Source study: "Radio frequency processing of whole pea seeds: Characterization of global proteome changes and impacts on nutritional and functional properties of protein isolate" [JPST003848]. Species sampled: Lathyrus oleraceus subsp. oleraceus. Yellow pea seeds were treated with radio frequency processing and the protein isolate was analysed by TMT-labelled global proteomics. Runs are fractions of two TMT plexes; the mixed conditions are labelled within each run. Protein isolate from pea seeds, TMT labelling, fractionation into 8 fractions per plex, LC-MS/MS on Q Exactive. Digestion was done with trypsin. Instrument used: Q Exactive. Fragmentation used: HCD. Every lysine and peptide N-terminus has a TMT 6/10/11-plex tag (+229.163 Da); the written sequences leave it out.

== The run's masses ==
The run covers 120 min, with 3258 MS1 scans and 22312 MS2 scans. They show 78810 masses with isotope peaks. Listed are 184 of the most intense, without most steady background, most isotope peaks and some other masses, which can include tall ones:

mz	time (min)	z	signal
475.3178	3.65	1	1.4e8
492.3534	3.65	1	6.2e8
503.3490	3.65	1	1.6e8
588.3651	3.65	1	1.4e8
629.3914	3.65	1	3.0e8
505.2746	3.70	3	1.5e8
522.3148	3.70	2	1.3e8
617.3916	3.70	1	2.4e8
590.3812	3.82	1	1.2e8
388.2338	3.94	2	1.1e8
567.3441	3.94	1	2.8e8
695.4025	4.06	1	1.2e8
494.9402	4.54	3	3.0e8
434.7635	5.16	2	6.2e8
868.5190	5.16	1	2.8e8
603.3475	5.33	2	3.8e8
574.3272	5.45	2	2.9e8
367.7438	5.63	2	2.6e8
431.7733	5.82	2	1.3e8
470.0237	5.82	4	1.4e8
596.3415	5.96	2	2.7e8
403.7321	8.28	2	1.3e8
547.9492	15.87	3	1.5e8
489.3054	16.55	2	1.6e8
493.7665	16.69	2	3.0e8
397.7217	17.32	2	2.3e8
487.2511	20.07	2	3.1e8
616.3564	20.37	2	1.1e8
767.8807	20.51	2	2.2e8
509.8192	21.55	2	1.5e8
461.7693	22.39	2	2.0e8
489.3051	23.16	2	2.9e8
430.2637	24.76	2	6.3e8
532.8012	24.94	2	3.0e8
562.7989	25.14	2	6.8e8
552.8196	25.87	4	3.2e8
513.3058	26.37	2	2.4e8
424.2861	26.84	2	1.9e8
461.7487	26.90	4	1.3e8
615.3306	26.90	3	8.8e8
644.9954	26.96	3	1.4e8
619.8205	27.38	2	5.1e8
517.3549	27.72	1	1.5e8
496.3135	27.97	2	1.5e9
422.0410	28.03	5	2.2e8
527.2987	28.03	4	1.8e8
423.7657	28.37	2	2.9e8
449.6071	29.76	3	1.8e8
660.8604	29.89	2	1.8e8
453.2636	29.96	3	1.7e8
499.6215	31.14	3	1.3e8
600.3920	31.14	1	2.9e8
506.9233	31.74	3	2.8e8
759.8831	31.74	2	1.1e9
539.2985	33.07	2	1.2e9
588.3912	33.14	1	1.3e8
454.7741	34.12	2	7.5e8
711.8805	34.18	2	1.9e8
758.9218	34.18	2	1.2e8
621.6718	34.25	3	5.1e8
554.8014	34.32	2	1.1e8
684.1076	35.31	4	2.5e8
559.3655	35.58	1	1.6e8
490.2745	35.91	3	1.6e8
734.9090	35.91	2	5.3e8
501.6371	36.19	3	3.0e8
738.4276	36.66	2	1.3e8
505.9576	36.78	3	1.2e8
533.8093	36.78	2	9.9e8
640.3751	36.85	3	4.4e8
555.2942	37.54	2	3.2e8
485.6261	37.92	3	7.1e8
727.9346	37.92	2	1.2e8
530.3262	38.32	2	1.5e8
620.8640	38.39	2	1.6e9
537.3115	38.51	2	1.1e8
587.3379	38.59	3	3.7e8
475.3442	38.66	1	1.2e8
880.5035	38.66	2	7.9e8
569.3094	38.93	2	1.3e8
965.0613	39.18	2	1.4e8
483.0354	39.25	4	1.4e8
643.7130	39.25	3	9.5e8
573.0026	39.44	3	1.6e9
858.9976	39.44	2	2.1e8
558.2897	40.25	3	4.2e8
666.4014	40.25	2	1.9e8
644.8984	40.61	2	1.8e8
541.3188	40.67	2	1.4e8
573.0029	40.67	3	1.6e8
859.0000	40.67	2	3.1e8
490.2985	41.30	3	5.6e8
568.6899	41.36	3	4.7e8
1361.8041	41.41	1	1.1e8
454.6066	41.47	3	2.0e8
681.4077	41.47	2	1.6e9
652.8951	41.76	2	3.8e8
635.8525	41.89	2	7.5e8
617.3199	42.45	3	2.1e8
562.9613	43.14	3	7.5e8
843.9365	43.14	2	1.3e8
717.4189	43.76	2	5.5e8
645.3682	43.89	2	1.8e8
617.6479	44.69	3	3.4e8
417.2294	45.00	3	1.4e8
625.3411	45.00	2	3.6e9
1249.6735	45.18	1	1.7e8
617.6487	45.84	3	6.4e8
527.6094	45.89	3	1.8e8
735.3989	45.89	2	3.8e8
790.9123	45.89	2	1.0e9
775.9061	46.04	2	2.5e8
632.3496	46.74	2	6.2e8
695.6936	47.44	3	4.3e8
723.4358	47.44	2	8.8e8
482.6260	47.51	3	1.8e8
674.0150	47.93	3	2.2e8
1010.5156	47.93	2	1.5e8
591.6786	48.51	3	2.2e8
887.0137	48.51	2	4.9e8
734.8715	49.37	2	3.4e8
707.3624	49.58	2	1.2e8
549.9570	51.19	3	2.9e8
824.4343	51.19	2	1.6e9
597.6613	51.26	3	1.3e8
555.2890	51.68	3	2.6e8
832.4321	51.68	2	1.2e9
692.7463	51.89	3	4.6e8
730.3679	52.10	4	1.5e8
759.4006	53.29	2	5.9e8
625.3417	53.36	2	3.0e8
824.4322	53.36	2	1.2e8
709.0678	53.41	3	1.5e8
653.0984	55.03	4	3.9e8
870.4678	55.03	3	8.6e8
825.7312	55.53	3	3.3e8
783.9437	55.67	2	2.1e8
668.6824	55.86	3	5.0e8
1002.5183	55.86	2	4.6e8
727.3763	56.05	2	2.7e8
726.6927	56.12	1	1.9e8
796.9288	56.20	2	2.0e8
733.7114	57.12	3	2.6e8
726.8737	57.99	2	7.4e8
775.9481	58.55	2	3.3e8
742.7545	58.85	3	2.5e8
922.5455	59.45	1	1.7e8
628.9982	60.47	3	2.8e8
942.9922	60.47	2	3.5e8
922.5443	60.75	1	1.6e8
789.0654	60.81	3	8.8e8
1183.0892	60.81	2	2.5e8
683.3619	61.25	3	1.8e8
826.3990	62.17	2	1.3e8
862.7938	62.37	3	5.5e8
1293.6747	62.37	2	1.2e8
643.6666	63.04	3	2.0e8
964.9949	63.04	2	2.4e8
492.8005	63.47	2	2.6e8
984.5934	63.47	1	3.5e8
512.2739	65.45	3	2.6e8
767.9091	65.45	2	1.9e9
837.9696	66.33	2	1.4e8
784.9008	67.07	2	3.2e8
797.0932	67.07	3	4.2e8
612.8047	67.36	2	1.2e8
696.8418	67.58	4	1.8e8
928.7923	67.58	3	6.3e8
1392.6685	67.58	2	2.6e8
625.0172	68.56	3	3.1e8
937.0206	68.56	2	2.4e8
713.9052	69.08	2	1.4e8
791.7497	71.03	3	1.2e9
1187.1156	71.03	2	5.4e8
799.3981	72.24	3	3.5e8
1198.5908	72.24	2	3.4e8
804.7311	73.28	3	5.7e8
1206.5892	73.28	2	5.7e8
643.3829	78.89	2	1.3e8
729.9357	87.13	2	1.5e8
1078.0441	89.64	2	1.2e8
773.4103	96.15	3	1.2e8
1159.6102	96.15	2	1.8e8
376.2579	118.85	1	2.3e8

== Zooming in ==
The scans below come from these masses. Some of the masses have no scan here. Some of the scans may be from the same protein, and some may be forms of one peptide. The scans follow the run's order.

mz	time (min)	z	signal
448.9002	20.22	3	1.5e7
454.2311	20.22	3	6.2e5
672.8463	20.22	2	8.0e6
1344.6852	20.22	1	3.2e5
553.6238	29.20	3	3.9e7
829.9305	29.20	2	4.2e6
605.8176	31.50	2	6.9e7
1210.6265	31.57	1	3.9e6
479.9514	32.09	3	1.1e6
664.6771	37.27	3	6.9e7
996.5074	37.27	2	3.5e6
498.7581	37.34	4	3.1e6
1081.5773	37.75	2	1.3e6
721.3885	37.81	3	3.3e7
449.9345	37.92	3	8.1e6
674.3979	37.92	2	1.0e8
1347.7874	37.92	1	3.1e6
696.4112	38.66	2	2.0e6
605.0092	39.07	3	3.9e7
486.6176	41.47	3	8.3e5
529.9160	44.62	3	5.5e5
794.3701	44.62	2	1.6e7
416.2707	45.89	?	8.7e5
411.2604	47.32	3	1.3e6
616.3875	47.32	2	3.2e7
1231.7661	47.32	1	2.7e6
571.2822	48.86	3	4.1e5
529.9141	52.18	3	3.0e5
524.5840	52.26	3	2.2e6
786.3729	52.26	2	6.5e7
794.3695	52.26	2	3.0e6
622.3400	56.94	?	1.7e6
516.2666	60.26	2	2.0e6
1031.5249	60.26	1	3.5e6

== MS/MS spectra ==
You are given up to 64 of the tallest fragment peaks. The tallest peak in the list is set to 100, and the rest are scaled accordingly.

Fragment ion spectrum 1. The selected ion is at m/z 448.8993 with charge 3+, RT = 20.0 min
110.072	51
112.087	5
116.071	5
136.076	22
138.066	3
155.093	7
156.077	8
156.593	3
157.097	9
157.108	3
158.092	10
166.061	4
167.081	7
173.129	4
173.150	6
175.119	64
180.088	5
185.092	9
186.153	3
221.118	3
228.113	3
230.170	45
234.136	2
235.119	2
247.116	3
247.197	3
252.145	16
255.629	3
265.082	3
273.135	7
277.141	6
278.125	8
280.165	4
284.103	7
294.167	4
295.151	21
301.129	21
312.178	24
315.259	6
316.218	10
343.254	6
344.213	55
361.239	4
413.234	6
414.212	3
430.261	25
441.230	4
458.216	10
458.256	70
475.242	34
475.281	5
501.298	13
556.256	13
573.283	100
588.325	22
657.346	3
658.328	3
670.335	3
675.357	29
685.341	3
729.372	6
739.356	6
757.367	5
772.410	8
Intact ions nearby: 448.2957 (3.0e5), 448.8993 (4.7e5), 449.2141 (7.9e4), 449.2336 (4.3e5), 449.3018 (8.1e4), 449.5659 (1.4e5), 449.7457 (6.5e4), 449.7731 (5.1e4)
Leading candidate: NNDPSLYHR, very strong
Protein: Seed linoleate 9S-lipoxygenase-2 (LOX1.2, P14856)
Identified fragments: 573.28 b3 | 458.26 b2 | 175.12 y1 | 344.21 b1 | 110.07 immonium H | 230.17 whole tag | 475.24 y3 | 675.36 y5 | 430.26 a2 | 312.18 y2 | 588.33 y4 | 136.08 immonium Y | 295.15 y2-NH3 | 301.13 internal YH | 556.26 b3-NH3 | 158.09 y1-NH3 | 316.22 a1 | 458.22 y3-NH3 | 157.10 internal PS-CO | 185.09 internal PS | 772.41 y6 | 167.08 internal PS-H2O | 273.14 internal YH-CO | 739.36 b5-H2O | 729.37 a5 | 757.37 b5 | 112.09 immonium R-NH3 | 441.23 b2-NH3 | 294.17 y2-H2O | 658.33 y5-NH3 | 157.11 y1-H2O | 657.35 y5-H2O | 156.59 y2^2 | 414.21 internal LYH | 670.34 b4

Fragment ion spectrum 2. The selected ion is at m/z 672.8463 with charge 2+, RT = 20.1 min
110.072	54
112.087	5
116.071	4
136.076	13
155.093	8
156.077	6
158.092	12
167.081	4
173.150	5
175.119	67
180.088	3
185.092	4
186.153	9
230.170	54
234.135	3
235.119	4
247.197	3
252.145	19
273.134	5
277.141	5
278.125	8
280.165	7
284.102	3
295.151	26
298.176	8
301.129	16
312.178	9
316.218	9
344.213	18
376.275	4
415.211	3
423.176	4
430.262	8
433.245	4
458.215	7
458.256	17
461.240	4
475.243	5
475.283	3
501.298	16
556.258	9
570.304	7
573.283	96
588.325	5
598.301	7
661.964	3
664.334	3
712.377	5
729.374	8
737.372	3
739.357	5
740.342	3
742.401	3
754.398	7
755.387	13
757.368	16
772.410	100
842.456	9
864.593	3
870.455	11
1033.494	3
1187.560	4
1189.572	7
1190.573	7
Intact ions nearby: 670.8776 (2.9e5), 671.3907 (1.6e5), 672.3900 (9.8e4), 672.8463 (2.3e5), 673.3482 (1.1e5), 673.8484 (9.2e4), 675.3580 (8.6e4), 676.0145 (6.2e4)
Same neutral mass as scan 1, in a different charge state and at about the same time. The peaks in common include scan 1's b2, b3, b5, y1, y2, y3, y4 and y6.
Leading candidate: NNDPSLYHR, very strong
Protein: Seed linoleate 9S-lipoxygenase-2 (LOX1.2, P14856)
Identified fragments: 772.41 y6 | 573.28 b3 | 175.12 y1 | 110.07 immonium H | 230.17 whole tag | 295.15 y2-NH3 | 344.21 b1 | 458.26 b2 | 757.37 b5 | 301.13 internal YH | 755.39 y6-NH3 | 136.08 immonium Y | 158.09 y1-NH3 | 870.46 b6 | 556.26 b3-NH3 | 312.18 y2 | 842.46 a6 | 316.22 a1 | 729.37 a5 | 430.26 a2 | 298.18 internal PSL | 754.40 y6-H2O | 280.17 internal PSL-H2O | 598.30 internal PSLYH | 458.22 y3-NH3 | 112.09 immonium R-NH3 | 273.13 internal YH-CO | 739.36 b5-H2O | 588.33 y4 | 475.24 y3 | 167.08 internal PS-H2O | 185.09 internal PS | 461.24 internal PSLY | 664.33 parent-NH3^2 | 740.34 b5-NH3

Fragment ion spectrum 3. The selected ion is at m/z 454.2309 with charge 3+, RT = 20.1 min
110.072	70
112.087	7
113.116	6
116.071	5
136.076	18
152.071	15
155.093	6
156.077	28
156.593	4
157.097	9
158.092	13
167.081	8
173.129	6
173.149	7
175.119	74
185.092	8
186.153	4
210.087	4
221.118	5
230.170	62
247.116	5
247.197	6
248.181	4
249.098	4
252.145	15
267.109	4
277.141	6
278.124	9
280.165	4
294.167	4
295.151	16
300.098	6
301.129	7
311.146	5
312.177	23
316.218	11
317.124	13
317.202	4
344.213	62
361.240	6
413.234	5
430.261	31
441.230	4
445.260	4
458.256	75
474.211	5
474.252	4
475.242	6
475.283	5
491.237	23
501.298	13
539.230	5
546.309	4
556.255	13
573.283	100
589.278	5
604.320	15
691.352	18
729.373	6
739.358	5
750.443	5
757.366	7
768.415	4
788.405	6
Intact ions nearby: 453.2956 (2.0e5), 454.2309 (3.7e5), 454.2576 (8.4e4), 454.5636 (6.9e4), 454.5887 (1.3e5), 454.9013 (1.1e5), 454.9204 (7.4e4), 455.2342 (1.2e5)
Leading candidate: no confident match

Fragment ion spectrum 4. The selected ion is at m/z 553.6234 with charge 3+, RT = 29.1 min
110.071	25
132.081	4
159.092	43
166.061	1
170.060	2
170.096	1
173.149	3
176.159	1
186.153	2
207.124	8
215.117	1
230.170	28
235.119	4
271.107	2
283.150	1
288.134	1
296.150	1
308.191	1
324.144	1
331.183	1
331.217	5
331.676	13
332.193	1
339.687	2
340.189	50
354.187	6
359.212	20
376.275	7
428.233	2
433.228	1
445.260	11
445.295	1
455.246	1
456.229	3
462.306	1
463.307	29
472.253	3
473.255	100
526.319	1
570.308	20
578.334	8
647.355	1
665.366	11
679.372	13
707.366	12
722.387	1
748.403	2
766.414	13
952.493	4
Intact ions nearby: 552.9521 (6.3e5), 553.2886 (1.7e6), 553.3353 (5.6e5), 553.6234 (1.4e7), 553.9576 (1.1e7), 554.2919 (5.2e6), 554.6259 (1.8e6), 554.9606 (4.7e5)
Leading candidate: ENPHWTSDSK, very strong
Protein: Seed linoleate 9S-lipoxygenase-2 (LOX1.2, P14856)
Identified fragments: 473.26 b2 | 159.09 immonium W | 463.31 y2 | 230.17 whole tag | 110.07 immonium H | 570.31 b3 | 359.21 b1 | 766.41 y5 | 679.37 a4 | 707.37 b4 | 445.26 a2 | 665.37 y4 | 207.12 internal PH-CO | 578.33 y3 | 376.28 y1 | 354.19 b4^2 | 331.22 a1 | 235.12 internal PH | 952.49 y6 | 456.23 b2-NH3 | 748.40 y5-H2O | 455.25 b2-H2O | 296.15 internal HW-CO | 324.14 internal HW | 288.13 internal WT | 647.36 y4-H2O | 445.30 y2-H2O

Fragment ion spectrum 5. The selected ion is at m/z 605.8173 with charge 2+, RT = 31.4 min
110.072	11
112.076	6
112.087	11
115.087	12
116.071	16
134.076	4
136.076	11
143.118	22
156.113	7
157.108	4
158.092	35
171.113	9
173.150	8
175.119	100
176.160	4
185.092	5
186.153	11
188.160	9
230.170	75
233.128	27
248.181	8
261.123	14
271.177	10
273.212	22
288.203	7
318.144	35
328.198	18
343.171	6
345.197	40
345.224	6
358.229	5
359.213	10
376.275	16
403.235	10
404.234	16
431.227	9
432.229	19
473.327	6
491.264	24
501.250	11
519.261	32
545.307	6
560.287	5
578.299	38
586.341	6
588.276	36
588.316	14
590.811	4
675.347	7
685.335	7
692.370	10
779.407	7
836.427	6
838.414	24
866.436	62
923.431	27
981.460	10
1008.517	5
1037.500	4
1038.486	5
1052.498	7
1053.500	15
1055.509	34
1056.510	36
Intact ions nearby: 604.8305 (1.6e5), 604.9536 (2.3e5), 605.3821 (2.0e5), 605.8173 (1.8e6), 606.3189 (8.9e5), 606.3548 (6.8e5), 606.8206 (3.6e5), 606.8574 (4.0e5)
Leading candidate: DSSSPYGLR, very strong
Protein: Seed linoleate 9S-lipoxygenase-2 (LOX1.2, P14856)
Identified fragments: 175.12 y1 | 230.17 whole tag | 866.44 y8 | 345.20 b1 | 318.14 internal PYG | 158.09 y1-NH3 | 519.26 b3 | 233.13 internal PY-CO | 923.43 b7 | 491.26 a3 | 143.12 internal GL-CO | 432.23 b2 | 328.20 y3-NH3 | 404.23 a2 | 261.12 internal PY | 588.32 y5-NH3 | 136.08 immonium Y | 112.09 immonium R-NH3 | 501.25 b3-H2O | 271.18 y2-NH3 | 692.37 y6 | 431.23 internal PYGL | 171.11 internal GL | 779.41 y7 | 685.34 b5-H2O | 288.20 y2 | 675.35 y6-NH3 | 345.22 y3 | 185.09 internal SP | 157.11 y1-H2O

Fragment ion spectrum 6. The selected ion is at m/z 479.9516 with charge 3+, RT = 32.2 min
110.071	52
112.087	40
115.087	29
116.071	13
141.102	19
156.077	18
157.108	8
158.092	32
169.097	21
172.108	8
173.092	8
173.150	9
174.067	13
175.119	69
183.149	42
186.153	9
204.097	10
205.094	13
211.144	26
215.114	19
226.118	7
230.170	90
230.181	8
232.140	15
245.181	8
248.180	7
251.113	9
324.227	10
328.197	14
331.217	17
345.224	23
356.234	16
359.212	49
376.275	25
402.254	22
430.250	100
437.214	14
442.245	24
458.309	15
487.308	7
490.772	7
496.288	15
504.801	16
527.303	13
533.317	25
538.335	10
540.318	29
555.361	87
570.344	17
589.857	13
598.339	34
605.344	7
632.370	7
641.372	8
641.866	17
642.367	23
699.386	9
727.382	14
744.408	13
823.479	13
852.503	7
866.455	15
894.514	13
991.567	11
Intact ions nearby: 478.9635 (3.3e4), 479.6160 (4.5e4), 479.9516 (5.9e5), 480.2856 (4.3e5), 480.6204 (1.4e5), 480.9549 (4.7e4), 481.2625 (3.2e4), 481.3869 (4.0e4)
Leading candidate: EAPAERPILGR, very strong
Protein: Obg-like ATPase 1 (KIW84_014590, A0A9D5BN33)
Identified fragments: 430.25 b2 | 230.17 whole tag | 555.36 y5 | 175.12 y1 | 359.21 b1 | 183.15 internal PI-CO | 112.09 immonium R-NH3 | 598.34 b4 | 158.09 y1-NH3 | 540.32 y10^2 | 211.14 internal PI | 442.25 b6^2 | 345.22 y3 | 402.25 a2 | 169.10 internal AP | 215.11 y2-NH3 | 141.10 internal AP-CO | 331.22 a1 | 570.34 a4 | 356.23 y6^2 | 504.80 y9^2 | 866.46 b6-NH3 | 458.31 y4 | 496.29 y9-NH3^2 | 232.14 y2 | 328.20 y3-NH3 | 727.38 b5 | 894.51 y8-NH3 | 527.30 b3 | 823.48 y7-NH3 | 991.57 y9-NH3 | 324.23 internal PIL | 538.34 y5-NH3 | 699.39 a5 | 157.11 y1-H2O | 632.37 b10^2 | 490.77 b7^2

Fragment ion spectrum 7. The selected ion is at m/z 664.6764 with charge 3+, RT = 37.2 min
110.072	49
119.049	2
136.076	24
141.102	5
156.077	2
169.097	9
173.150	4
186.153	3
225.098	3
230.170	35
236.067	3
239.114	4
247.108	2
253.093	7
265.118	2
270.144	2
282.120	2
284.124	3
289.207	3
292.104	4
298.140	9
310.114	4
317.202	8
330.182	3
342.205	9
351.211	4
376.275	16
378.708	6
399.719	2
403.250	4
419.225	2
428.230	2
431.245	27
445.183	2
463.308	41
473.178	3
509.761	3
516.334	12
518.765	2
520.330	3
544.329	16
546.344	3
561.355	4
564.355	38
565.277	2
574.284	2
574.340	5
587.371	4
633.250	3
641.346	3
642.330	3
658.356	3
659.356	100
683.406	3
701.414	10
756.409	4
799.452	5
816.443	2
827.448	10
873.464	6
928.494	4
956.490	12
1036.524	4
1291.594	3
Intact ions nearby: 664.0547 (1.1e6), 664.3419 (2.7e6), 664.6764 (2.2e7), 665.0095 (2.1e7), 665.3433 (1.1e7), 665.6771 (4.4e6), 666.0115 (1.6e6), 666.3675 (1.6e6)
Leading candidate: SNLDPAEYGDHTSK, very strong
Protein: Seed linoleate 9S-lipoxygenase-2 (LOX1.2, P14856)
Identified fragments: 659.36 b4 | 110.07 immonium H | 463.31 y2 | 564.36 y3 | 230.17 whole tag | 431.25 b2 | 136.08 immonium Y | 544.33 b3 | 376.28 y1 | 516.33 a3 | 956.49 b7 | 701.41 y4 | 827.45 b6 | 342.21 y4-H2O^2 | 298.14 internal PAE | 169.10 internal PA | 317.20 b1 | 253.09 internal DH | 873.46 y6 | 799.45 a6 | 141.10 internal PA-CO | 403.25 a2 | 351.21 y4^2 | 310.11 internal GDH | 239.11 internal HT | 756.41 b5 | 928.49 a7 | 1036.52 y7 | 683.41 y4-H2O | 546.34 y3-H2O | 225.10 internal DH-CO | 642.33 b4-NH3 | 1291.59 b10 | 289.21 a1 | 641.35 b4-H2O | 284.12 internal DPA | 633.25 internal PAEYGD | 473.18 internal YGDH | 509.76 y7-H2O^2 | 518.77 y7^2 | 399.72 y5-H2O^2 | 816.44 y5 | 428.23 y6-H2O^2 | 574.28 y8-H2O^2

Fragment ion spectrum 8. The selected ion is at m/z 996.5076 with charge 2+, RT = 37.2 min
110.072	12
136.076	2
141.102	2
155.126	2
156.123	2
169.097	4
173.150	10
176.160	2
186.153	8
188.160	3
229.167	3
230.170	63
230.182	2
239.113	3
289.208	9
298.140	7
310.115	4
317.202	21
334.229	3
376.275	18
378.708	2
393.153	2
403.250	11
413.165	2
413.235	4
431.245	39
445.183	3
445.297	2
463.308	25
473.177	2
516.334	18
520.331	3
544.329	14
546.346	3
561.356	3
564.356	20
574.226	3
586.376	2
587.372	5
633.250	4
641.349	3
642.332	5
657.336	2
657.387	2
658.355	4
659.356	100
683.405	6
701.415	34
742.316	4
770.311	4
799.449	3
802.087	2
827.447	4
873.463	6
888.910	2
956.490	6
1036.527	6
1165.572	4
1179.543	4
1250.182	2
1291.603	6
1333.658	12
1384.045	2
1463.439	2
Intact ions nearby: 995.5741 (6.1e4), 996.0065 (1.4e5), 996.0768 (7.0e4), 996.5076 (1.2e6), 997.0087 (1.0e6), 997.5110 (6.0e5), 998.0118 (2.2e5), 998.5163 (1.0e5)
The same neutral mass as scan 7, at another charge and at about the same time. Shared peaks include scan 7's b7, b10, y1, y2, y3, y4, y6 and y7.
Leading candidate: SNLDPAEYGDHTSK, very strong
Protein: Seed linoleate 9S-lipoxygenase-2 (LOX1.2, P14856)
Identified fragments: 659.36 b4 | 230.17 whole tag | 431.25 b2 | 701.42 y4 | 463.31 y2 | 317.20 b1 | 564.36 y3 | 516.33 a3 | 376.28 y1 | 544.33 b3 | 1333.66 y10 | 110.07 immonium H | 403.25 a2 | 289.21 a1 | 298.14 internal PAE | 1036.53 y7 | 683.41 y4-H2O | 873.46 y6 | 956.49 b7 | 1291.60 b10 | 642.33 b4-NH3 | 827.45 b6 | 413.24 b2-H2O | 169.10 internal PA | 310.12 internal GDH | 633.25 internal PAEYGD | 1165.57 y8 | 239.11 internal HT | 641.35 b4-H2O | 546.35 y3-H2O | 799.45 a6 | 141.10 internal PA-CO | 413.17 internal DPAE | 445.30 y2-H2O | 136.08 immonium Y | 473.18 internal YGDH

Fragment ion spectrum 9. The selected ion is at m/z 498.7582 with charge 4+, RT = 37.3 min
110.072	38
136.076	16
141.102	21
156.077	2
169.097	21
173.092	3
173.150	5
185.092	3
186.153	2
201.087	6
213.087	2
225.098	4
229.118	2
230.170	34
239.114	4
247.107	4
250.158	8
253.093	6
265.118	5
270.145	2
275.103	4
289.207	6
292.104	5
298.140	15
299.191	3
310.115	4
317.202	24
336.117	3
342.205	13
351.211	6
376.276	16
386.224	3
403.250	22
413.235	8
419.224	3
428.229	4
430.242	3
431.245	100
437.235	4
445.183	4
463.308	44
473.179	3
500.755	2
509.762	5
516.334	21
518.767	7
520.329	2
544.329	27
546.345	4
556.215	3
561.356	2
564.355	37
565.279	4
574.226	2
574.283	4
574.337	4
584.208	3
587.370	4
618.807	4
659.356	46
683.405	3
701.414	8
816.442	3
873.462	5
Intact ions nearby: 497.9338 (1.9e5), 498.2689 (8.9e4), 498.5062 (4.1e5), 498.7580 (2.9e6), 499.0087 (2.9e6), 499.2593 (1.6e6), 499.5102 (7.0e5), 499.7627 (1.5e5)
The same neutral mass as scan 8, at another charge and at about the same time. Recurring here: that scan's b2, b3, b4, y1, y2, y3, y4 and y6.
Leading candidate: SNLDPAEYGDHTSK, very strong
Protein: Seed linoleate 9S-lipoxygenase-2 (LOX1.2, P14856)
Identified fragments: 431.25 b2 | 659.36 b4 | 463.31 y2 | 110.07 immonium H | 564.36 y3 | 230.17 whole tag | 544.33 b3 | 317.20 b1 | 403.25 a2 | 141.10 internal PA-CO | 516.33 a3 | 169.10 internal PA | 376.28 y1 | 136.08 immonium Y | 298.14 internal PAE | 342.21 y4-H2O^2 | 701.41 y4 | 413.24 b2-H2O | 518.77 y7^2 | 289.21 a1 | 201.09 internal AE | 253.09 internal DH | 351.21 y4^2 | 509.76 y7-H2O^2 | 873.46 y6 | 239.11 internal HT | 437.24 y6^2 | 546.35 y3-H2O | 428.23 y6-H2O^2 | 310.12 internal GDH | 574.28 y8-H2O^2 | 225.10 internal DH-CO | 618.81 y9^2 | 173.09 internal AE-CO | 336.12 internal YGD | 683.41 y4-H2O | 185.09 internal DP-CO | 816.44 y5 | 473.18 internal YGDH | 229.12 internal LD | 213.09 internal DP

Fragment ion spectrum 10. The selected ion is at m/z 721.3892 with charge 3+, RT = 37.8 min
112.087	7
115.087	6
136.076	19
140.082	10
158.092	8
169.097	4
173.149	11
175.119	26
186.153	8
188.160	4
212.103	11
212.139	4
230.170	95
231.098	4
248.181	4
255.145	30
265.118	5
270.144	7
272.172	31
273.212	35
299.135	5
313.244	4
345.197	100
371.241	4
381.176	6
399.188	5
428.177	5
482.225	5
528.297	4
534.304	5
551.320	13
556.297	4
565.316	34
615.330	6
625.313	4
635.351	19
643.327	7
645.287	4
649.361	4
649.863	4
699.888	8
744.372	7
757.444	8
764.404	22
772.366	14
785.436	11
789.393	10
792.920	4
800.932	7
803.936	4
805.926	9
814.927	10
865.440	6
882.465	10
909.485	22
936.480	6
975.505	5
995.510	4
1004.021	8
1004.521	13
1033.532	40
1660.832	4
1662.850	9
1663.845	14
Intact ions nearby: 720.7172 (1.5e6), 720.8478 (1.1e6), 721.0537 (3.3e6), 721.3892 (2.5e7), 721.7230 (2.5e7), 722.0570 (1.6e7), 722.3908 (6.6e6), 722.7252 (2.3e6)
Leading candidate: DPNSEKPATETYVPR, very strong
Protein: Seed linoleate 9S-lipoxygenase-2 (LOX1.2, P14856)
Identified fragments: 345.20 b1 | 230.17 whole tag | 1033.53 y9 | 565.32 b6^2 | 272.17 y2 | 255.15 y2-NH3 | 175.12 y1 | 909.49 y14^2 | 635.35 y5 | 136.08 immonium Y | 772.37 b5 | 785.44 internal PNSEK | 212.10 internal PN | 814.93 b11^2 | 805.93 b11-H2O^2 | 158.09 y1-NH3 | 699.89 b9^2 | 270.14 internal PAT | 643.33 b4 | 744.37 a5 | 112.09 immonium R-NH3 | 936.48 y8 | 615.33 a4 | 865.44 y7 | 399.19 internal PATE | 299.14 internal PNS | 428.18 internal PNSE | 534.30 y4 | 265.12 internal TY | 169.10 internal PA | 803.94 y12^2 | 528.30 a3 | 556.30 b3 | 371.24 y3 | 649.86 b8^2 13C | 649.36 b8^2 | 625.31 b4-H2O | 231.10 internal TE

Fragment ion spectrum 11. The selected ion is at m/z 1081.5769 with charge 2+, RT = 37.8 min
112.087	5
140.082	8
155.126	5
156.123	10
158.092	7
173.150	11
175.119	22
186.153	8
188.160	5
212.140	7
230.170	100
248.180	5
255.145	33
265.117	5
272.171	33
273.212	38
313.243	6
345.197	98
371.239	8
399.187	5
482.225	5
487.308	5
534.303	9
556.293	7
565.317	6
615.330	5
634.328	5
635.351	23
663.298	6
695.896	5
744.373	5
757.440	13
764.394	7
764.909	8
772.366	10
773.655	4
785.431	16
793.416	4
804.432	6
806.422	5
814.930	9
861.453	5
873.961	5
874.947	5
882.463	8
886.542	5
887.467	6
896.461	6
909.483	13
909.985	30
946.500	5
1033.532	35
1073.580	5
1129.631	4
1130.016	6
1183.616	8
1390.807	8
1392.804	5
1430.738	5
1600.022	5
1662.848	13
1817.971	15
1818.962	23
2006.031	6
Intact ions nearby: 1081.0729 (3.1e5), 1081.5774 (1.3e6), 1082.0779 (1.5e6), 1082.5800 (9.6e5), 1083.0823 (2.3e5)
The same neutral mass as scan 10, at another charge and at about the same time. The peaks in common include that scan's b11^2, y1, y2, y3, y4, y5, y9 and y14^2.
Leading candidate: DPNSEKPATETYVPR, very strong
Protein: Seed linoleate 9S-lipoxygenase-2 (LOX1.2, P14856)
Identified fragments: 230.17 whole tag | 345.20 b1 | 1033.53 y9 | 255.15 y2-NH3 | 272.17 y2 | 635.35 y5 | 1818.96 y14 13C | 175.12 y1 | 785.43 internal PNSEK | 1817.97 y14 | 909.48 y14^2 | 772.37 b5 | 814.93 b11^2 | 534.30 y4 | 371.24 y3 | 158.09 y1-NH3 | 556.29 b3 | 764.39 y6 | 663.30 internal PATETY | 896.46 b12^2 | 806.42 b11-NH3^2 | 744.37 a5 | 399.19 internal PATE | 112.09 immonium R-NH3 | 695.90 y10^2 | 265.12 internal TY | 487.31 internal EK | 1129.63 b6

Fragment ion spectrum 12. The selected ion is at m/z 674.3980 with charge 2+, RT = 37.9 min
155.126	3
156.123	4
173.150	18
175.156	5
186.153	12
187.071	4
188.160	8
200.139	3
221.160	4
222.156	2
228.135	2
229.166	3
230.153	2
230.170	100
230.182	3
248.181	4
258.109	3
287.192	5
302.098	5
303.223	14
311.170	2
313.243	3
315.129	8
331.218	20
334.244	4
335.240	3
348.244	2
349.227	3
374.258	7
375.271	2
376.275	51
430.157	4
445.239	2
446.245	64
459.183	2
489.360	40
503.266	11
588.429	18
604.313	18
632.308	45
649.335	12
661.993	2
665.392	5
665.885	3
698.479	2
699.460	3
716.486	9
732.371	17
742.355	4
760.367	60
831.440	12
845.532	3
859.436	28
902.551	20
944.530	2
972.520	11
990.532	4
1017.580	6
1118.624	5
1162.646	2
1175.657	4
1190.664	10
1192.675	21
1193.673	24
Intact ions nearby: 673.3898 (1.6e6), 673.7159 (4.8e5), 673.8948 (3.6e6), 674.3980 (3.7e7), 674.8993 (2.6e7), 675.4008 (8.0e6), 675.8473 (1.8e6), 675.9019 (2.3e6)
Leading candidate: TDGEQVLK, very strong
Protein: Seed linoleate 9S-lipoxygenase-2 (LOX1.2, P14856)
Identified fragments: 230.17 whole tag | 446.25 b2 | 760.37 b5 | 376.28 y1 | 632.31 b4 | 489.36 y2 | 859.44 b6 | 331.22 b1 | 902.55 y6 | 604.31 a4 | 588.43 y3 | 732.37 a5 | 303.22 a1 | 831.44 a6 | 972.52 b7 | 503.27 b3 | 716.49 y4 | 315.13 internal GEQ | 1017.58 y7 | 665.39 parent-H2O^2 | 302.10 internal DGE | 430.16 internal DGEQ | 742.36 b5-H2O | 187.07 internal GE | 845.53 y5 | 699.46 y4-NH3 | 200.14 internal QV-CO | 665.89 parent-NH3^2 | 258.11 internal EQ | 944.53 a7 | 228.14 internal QV | 698.48 y4-H2O

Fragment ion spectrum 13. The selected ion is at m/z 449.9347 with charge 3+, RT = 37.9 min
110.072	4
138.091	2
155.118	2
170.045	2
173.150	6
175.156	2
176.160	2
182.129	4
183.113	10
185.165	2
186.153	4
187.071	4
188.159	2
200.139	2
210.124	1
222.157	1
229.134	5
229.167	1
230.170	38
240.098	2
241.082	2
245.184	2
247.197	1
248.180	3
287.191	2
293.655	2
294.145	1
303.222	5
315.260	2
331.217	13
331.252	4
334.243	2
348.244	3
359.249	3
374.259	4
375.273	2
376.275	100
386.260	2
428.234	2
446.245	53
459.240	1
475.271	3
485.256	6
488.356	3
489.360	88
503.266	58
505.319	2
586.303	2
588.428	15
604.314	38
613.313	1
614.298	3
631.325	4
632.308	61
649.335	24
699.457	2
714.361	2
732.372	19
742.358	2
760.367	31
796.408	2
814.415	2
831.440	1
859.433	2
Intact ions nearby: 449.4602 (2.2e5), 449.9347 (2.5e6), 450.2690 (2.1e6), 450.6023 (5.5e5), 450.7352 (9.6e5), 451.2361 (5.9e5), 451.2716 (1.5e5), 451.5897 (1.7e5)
Same neutral mass as scan 12, in a different charge state and at about the same time. Shared peaks include scan 12's b2, b3, b4, b5, b6, y1, y2 and y3.
Leading candidate: TDGEQVLK, very strong
Protein: Seed linoleate 9S-lipoxygenase-2 (LOX1.2, P14856)
Identified fragments: 376.28 y1 | 489.36 y2 | 632.31 b4 | 503.27 b3 | 446.25 b2 | 604.31 a4 | 230.17 whole tag | 760.37 b5 | 732.37 a5 | 588.43 y3 | 331.22 b1 | 485.26 b3-H2O | 303.22 a1 | 187.07 internal GE | 475.27 a3 | 614.30 b4-H2O | 359.25 y1-NH3 | 245.18 y2^2 | 699.46 y4-NH3 | 742.36 b5-H2O | 428.23 b2-H2O | 859.43 b6 | 831.44 a6

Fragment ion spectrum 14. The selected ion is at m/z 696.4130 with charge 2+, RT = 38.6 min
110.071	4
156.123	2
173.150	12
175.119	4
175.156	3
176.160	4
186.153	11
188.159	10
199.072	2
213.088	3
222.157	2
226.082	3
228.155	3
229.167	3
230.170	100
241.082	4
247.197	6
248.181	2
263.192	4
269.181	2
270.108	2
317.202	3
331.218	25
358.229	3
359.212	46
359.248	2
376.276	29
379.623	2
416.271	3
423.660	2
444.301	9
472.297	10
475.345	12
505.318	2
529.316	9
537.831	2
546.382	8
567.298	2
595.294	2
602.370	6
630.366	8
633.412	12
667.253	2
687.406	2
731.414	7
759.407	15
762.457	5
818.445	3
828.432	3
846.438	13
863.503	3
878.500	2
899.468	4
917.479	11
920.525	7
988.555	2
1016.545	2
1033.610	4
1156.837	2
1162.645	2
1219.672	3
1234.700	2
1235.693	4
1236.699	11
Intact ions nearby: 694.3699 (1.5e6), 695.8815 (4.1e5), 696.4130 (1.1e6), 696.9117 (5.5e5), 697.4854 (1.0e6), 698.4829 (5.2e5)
Leading candidate: ELGTESAVK, very strong
Protein: Obg-like ATPase 1 (KIW84_014590, A0A9D5BN33)
Identified fragments: 230.17 whole tag | 359.21 b1 | 376.28 y1 | 331.22 a1 | 759.41 b5 | 846.44 b6 | 475.35 y2 | 633.41 y4 | 917.48 b7 | 472.30 b2 | 444.30 a2 | 529.32 b3 | 546.38 y3 | 630.37 b4 | 731.41 a5 | 920.53 y7 | 602.37 a4 | 762.46 y5 | 1033.61 y8 | 899.47 b7-H2O | 863.50 y6 | 818.45 a6 | 828.43 b6-H2O | 359.25 y1-NH3 | 988.56 a8 | 1016.55 b8 | 687.41 parent-H2O^2

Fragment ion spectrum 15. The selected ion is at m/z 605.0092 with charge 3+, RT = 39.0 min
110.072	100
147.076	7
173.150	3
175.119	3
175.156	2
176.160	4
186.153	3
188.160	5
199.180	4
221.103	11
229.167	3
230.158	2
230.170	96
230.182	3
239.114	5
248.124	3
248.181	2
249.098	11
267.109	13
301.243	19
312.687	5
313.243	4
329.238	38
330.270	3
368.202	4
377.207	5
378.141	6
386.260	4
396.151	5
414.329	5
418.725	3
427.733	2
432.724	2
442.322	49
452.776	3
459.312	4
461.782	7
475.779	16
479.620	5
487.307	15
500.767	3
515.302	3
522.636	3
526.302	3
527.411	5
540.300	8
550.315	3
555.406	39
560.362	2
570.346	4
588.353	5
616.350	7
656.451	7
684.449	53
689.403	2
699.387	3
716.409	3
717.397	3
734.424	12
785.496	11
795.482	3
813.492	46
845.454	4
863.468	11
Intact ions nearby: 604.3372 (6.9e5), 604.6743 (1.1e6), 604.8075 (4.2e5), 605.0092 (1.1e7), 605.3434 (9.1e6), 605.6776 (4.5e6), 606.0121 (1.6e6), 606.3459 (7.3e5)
Leading candidate: not identified

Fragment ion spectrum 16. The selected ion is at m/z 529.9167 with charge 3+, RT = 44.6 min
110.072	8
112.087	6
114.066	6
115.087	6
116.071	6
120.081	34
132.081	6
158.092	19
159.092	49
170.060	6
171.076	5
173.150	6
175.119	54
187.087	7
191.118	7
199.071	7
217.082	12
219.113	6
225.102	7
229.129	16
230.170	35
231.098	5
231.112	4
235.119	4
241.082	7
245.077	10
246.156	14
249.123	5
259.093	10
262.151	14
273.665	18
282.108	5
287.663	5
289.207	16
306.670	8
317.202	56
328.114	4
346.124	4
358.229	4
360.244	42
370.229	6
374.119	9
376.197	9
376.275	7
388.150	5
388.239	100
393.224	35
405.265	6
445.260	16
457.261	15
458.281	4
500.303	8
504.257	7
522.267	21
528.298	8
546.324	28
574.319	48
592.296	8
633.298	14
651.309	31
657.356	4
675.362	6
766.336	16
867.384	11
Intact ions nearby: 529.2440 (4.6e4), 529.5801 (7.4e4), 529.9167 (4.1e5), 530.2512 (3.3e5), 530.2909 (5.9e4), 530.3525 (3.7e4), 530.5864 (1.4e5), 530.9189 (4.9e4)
Leading candidate: SAWM(ox)TDEEFAR, very strong
Protein: Seed linoleate 9S-lipoxygenase-2 (LOX1.2, P14856)
Identified fragments: 388.24 b2 | 317.20 b1 | 175.12 y1 | 159.09 immonium W | 574.32 b3 | 360.24 a2 | 393.22 y3 | 230.17 whole tag | 120.08 immonium F | 651.31 y5 | 546.32 a3 | 522.27 y4 | 158.09 y1-NH3 | 289.21 a1 | 229.13 y2-NH3 | 766.34 y6 | 246.16 y2 | 633.30 y5-H2O | 217.08 internal TD | 867.38 y7 | 245.08 internal DE | 259.09 internal EE | 374.12 internal DEE | 376.20 y3-NH3 | 241.08 internal EE-H2O | 199.07 internal TD-H2O | 504.26 y4-H2O | 191.12 internal FA-CO | 219.11 internal FA | 112.09 immonium R-NH3 | 370.23 b2-H2O | 231.10 internal EE-CO | 657.36 b4-CH4SO | 328.11 internal TDE-H2O | 346.12 internal TDE

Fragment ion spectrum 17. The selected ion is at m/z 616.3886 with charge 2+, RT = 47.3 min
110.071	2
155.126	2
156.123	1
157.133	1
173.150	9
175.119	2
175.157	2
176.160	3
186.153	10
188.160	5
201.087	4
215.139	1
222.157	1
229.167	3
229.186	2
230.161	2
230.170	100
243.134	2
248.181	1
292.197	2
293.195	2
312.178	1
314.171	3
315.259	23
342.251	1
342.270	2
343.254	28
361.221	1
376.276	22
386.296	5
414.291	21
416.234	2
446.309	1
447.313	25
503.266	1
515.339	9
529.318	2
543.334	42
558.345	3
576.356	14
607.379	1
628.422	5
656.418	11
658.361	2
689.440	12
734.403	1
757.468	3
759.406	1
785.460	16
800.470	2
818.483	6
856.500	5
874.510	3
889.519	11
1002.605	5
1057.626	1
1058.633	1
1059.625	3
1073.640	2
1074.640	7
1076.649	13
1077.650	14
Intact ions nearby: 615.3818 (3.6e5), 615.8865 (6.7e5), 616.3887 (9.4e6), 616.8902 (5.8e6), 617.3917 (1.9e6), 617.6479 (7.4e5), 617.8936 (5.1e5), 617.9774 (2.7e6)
Leading candidate: LAEIEAK, very strong
Protein: Seed linoleate 9S-lipoxygenase-2 (LOX1.2, P14856)
Identified fragments: 230.17 whole tag | 543.33 b3 | 343.25 b1 | 447.31 y2 | 315.26 a1 | 376.28 y1 | 414.29 b2 | 785.46 b5 | 576.36 y3 | 689.44 y4 | 656.42 b4 | 889.52 y6 | 515.34 a3 | 818.48 y5 | 856.50 b6 | 386.30 a2 | 628.42 a4 | 201.09 internal AE | 558.35 y3-H2O | 757.47 a5 | 314.17 internal AEI | 243.13 internal EI | 800.47 y5-H2O | 215.14 internal EI-CO | 607.38 parent-H2O^2

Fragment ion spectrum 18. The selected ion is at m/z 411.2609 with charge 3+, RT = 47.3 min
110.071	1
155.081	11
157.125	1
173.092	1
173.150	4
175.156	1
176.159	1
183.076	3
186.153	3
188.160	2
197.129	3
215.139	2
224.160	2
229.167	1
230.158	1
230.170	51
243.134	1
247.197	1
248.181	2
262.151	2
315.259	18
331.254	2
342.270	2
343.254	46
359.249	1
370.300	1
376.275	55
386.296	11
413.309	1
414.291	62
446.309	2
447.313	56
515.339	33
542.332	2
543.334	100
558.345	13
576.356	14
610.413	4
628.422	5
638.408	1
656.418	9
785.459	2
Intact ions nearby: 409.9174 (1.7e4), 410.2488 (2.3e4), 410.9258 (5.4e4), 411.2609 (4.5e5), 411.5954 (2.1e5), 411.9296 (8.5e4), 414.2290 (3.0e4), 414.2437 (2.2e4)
Same neutral mass as scan 17, in a different charge state and at about the same time. The peaks in common include scan 17's b1, b2, b3, b4, b5, y1, y2 and y3.
Leading candidate: LAEIEAK, very strong
Protein: Seed linoleate 9S-lipoxygenase-2 (LOX1.2, P14856)
Identified fragments: 543.33 b3 | 414.29 b2 | 447.31 y2 | 376.28 y1 | 230.17 whole tag | 343.25 b1 | 515.34 a3 | 315.26 a1 | 576.36 y3 | 558.35 y3-H2O | 386.30 a2 | 656.42 b4 | 628.42 a4 | 215.14 internal EI-CO | 785.46 b5 | 224.16 y2^2 | 243.13 internal EI | 359.25 y1-NH3 | 638.41 b4-H2O

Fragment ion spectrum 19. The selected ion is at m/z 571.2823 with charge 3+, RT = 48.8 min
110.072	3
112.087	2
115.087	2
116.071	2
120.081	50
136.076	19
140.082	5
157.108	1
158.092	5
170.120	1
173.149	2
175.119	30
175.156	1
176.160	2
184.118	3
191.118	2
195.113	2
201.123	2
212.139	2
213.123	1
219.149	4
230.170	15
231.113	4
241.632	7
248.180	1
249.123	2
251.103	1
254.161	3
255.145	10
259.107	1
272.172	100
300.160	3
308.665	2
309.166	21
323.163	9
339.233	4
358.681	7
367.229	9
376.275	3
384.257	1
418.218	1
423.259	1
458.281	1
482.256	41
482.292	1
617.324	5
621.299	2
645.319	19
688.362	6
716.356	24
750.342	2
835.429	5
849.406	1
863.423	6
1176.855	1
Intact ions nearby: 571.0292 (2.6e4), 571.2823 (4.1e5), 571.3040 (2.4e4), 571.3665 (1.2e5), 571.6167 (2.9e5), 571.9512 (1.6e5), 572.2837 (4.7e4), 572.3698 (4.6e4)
Leading candidate: HDYAFVEFSDPR, very strong
Protein: Arginine/serine-rich splicing factor (KIW84_031773, A0A9D5AXV7)
Identified fragments: 272.17 y2 | 120.08 immonium F | 482.26 b2 | 175.12 y1 | 716.36 b4 | 136.08 immonium Y | 645.32 b3 | 230.17 whole tag | 255.15 y2-NH3 | 323.16 b3^2 | 367.23 b1 | 241.63 b2^2 | 358.68 b4^2 | 863.42 b5 | 688.36 a4 | 617.32 a3 | 835.43 a5 | 158.09 y1-NH3 | 339.23 a1 | 110.07 immonium H | 184.12 b1^2 | 254.16 y2-H2O | 112.09 immonium R-NH3 | 750.34 y6 | 621.30 y5 | 157.11 y1-H2O | 849.41 y7

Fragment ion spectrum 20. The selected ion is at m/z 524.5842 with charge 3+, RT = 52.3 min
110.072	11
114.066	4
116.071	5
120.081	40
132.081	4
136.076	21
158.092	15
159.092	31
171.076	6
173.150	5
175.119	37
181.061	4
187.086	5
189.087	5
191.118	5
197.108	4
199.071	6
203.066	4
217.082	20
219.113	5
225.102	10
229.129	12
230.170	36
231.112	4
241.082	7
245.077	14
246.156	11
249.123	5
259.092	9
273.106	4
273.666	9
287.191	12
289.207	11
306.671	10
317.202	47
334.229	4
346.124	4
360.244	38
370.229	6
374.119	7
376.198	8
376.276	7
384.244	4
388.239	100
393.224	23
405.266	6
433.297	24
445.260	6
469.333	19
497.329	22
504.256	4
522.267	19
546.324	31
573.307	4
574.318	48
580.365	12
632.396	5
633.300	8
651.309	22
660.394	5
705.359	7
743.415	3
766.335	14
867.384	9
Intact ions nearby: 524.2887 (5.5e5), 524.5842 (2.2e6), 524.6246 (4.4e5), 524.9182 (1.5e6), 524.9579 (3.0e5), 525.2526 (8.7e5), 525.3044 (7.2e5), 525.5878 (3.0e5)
Compared with scan 16, the neutral mass is about 16.00 Da lighter. Recurring here: scan 16's b3, y1, y2, y3, y4, y5, y6 and y7.
Leading candidate: SAWMTDEEFAR, very strong
Protein: Seed linoleate 9S-lipoxygenase-2 (LOX1.2, P14856)
Identified fragments: 388.24 b2 | 574.32 b3 | 317.20 b1 | 120.08 immonium F | 360.24 a2 | 175.12 y1 | 230.17 whole tag | 546.32 a3 | 159.09 immonium W | 393.22 y3 | 651.31 y5 | 217.08 internal TD | 522.27 y4 | 158.09 y1-NH3 | 766.34 y6 | 245.08 internal DE | 229.13 y2-NH3 | 246.16 y2 | 289.21 a1 | 867.38 y7 | 259.09 internal EE | 376.20 y3-NH3 | 633.30 y5-H2O | 374.12 internal DEE | 241.08 internal EE-H2O | 705.36 b4 | 199.07 internal TD-H2O | 370.23 b2-H2O | 191.12 internal FA-CO | 219.11 internal FA | 189.09 internal TD-CO | 346.12 internal TDE | 504.26 y4-H2O

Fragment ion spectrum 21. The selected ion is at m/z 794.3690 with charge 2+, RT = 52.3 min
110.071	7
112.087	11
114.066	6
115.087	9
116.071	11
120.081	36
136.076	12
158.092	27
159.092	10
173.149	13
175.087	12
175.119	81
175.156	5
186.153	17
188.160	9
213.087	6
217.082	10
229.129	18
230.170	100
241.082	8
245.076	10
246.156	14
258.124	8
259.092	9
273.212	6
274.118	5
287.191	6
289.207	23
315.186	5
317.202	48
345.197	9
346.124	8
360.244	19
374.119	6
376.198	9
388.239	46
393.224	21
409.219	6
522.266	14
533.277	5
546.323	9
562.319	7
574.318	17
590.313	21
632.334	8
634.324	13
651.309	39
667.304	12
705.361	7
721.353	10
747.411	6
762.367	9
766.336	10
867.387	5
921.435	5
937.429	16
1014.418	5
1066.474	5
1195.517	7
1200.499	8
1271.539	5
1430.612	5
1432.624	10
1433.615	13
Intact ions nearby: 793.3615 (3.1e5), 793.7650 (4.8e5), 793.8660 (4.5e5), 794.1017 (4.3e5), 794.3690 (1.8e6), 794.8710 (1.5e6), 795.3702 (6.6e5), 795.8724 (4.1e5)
The same neutral mass as scan 16, at another charge, but 8 min later. Shared peaks include that scan's b3, y1, y2, y3, y4, y5, y6 and y7.
Leading candidate: SAWM(ox)TDEEFAR, very strong
Protein: Seed linoleate 9S-lipoxygenase-2 (LOX1.2, P14856)
Identified fragments: 230.17 whole tag | 175.12 y1 | 317.20 b1 | 388.24 b2 | 651.31 y5 | 120.08 immonium F | 158.09 y1-NH3 | 289.21 a1 | 393.22 y3 | 360.24 a2 | 229.13 y2-NH3 | 574.32 b3 | 937.43 b6 | 246.16 y2 | 522.27 y4 | 112.09 immonium R-NH3 | 245.08 internal DE | 766.34 y6 | 721.35 b4 | 159.09 immonium W | 217.08 internal TD | 762.37 parent-CH4SO^2 | 259.09 internal EE | 546.32 a3 | 376.20 y3-NH3 | 241.08 internal EE-H2O | 1200.50 y9 | 258.12 internal AW | 346.12 internal TDE | 1195.52 b8 | 374.12 internal DEE | 867.39 y7 | 1014.42 y8 | 1066.47 b7 | 1271.54 y10

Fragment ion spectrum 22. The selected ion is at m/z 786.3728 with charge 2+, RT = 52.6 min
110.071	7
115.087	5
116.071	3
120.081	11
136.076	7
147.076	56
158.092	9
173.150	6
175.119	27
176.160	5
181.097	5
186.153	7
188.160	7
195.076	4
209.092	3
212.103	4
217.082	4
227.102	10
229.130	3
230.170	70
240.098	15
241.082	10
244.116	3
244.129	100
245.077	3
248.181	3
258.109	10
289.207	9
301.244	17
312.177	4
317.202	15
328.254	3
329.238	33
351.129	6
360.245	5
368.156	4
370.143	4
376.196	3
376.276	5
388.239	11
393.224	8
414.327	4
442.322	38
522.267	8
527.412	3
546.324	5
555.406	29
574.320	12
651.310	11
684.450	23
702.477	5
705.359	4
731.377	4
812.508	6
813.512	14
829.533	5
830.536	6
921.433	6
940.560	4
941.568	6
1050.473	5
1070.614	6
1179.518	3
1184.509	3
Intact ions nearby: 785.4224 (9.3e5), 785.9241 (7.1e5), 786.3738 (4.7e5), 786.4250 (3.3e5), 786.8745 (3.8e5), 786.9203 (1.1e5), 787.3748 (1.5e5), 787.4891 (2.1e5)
Same neutral mass as scan 20, at another charge and at about the same time. Recurring here: scan 20's b1, b2, b3, b4, y1, y3, y4 and y5.
Leading candidate: SAWMTDEEFAR, very strong
Protein: Seed linoleate 9S-lipoxygenase-2 (LOX1.2, P14856)
Identified fragments: 230.17 whole tag | 175.12 y1 | 317.20 b1 | 574.32 b3 | 388.24 b2 | 651.31 y5 | 120.08 immonium F | 158.09 y1-NH3 | 289.21 a1 | 393.22 y3 | 522.27 y4 | 921.43 b6 | 546.32 a3 | 1050.47 b7 | 360.25 a2 | 705.36 b4 | 229.13 y2-NH3 | 1184.51 y9 | 1179.52 b8 | 376.20 y3-NH3

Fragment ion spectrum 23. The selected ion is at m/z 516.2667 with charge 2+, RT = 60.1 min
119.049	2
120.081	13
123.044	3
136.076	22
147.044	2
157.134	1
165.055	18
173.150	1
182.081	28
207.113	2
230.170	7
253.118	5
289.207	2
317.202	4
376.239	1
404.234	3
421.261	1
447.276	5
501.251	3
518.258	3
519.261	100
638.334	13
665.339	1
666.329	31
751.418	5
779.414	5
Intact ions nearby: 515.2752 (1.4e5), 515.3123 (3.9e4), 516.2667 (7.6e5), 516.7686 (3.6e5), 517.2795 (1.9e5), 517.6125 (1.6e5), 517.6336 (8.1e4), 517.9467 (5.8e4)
Leading candidate: SSDFLAY, very strong
Protein: Seed linoleate 9S-lipoxygenase-2 (LOX1.2, P14856)
Identified fragments: 519.26 b3 | 666.33 b4 | 182.08 y1 | 136.08 immonium Y | 638.33 a4 | 120.08 immonium F | 230.17 whole tag | 751.42 a5 | 779.41 b5 | 253.12 y2 | 317.20 b1 | 404.23 b2 | 501.25 b3-H2O | 289.21 a1 | 376.24 a2

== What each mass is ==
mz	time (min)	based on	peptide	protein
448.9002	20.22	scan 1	NNDPSLYHR	LOX1.2
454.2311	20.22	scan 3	unknown	-
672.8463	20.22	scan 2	NNDPSLYHR	LOX1.2
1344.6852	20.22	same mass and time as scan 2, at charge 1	NNDPSLYHR	LOX1.2
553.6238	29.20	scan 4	ENPHWTSDSK	LOX1.2
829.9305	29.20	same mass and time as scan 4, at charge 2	ENPHWTSDSK	LOX1.2
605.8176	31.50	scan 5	DSSSPYGLR	LOX1.2
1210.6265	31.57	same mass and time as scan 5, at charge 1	DSSSPYGLR	LOX1.2
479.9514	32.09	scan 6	EAPAERPILGR	Obg-like ATPase 1 (A0A9D5BN33)
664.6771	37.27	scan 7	SNLDPAEYGDHTSK	LOX1.2
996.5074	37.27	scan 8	SNLDPAEYGDHTSK	LOX1.2
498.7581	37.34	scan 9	SNLDPAEYGDHTSK	LOX1.2
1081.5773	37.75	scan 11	DPNSEKPATETYVPR	LOX1.2
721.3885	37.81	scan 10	DPNSEKPATETYVPR	LOX1.2
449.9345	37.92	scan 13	TDGEQVLK	LOX1.2
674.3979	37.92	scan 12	TDGEQVLK	LOX1.2
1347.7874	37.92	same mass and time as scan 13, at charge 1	TDGEQVLK	LOX1.2
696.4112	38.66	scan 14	ELGTESAVK	Obg-like ATPase 1 (A0A9D5BN33)
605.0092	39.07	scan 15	unknown	-
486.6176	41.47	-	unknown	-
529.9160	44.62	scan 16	SAWM(ox)TDEEFAR	LOX1.2
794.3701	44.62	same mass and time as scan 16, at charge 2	SAWM(ox)TDEEFAR	LOX1.2
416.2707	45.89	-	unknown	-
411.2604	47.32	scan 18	LAEIEAK	LOX1.2
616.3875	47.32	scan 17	LAEIEAK	LOX1.2
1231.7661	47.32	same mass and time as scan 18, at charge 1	LAEIEAK	LOX1.2
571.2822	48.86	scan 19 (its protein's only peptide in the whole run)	HDYAFVEFSDPR	Arginine/serine-rich splicing factor (A0A9D5AXV7) (rests on one peptide)
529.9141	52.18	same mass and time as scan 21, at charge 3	SAWM(ox)TDEEFAR	LOX1.2
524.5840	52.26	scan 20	SAWMTDEEFAR	LOX1.2
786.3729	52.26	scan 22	SAWMTDEEFAR	LOX1.2
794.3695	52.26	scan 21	SAWM(ox)TDEEFAR	LOX1.2
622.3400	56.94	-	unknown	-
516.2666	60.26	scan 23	SSDFLAY	LOX1.2
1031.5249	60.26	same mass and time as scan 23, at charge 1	SSDFLAY	LOX1.2

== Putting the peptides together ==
- Scans 1, 2, 4, 5, 7, 8, 9, 10, 11, 12, 13, 16, 17, 18, 20, 21, 22 and 23: 9 peptides of Seed linoleate 9S-lipoxygenase-2 (LOX1.2, P14856). These scans cover residues 254-268, 277-283, 345-352, 364-374, 395-408, 620-628, 794-803, 815-821 and 826-834 of its 864 residues.
- Scans 6 and 14: 2 peptides of Obg-like ATPase 1 (KIW84_014590, A0A9D5BN33). These scans cover residues 10-20 and 354-362 of its 394 residues.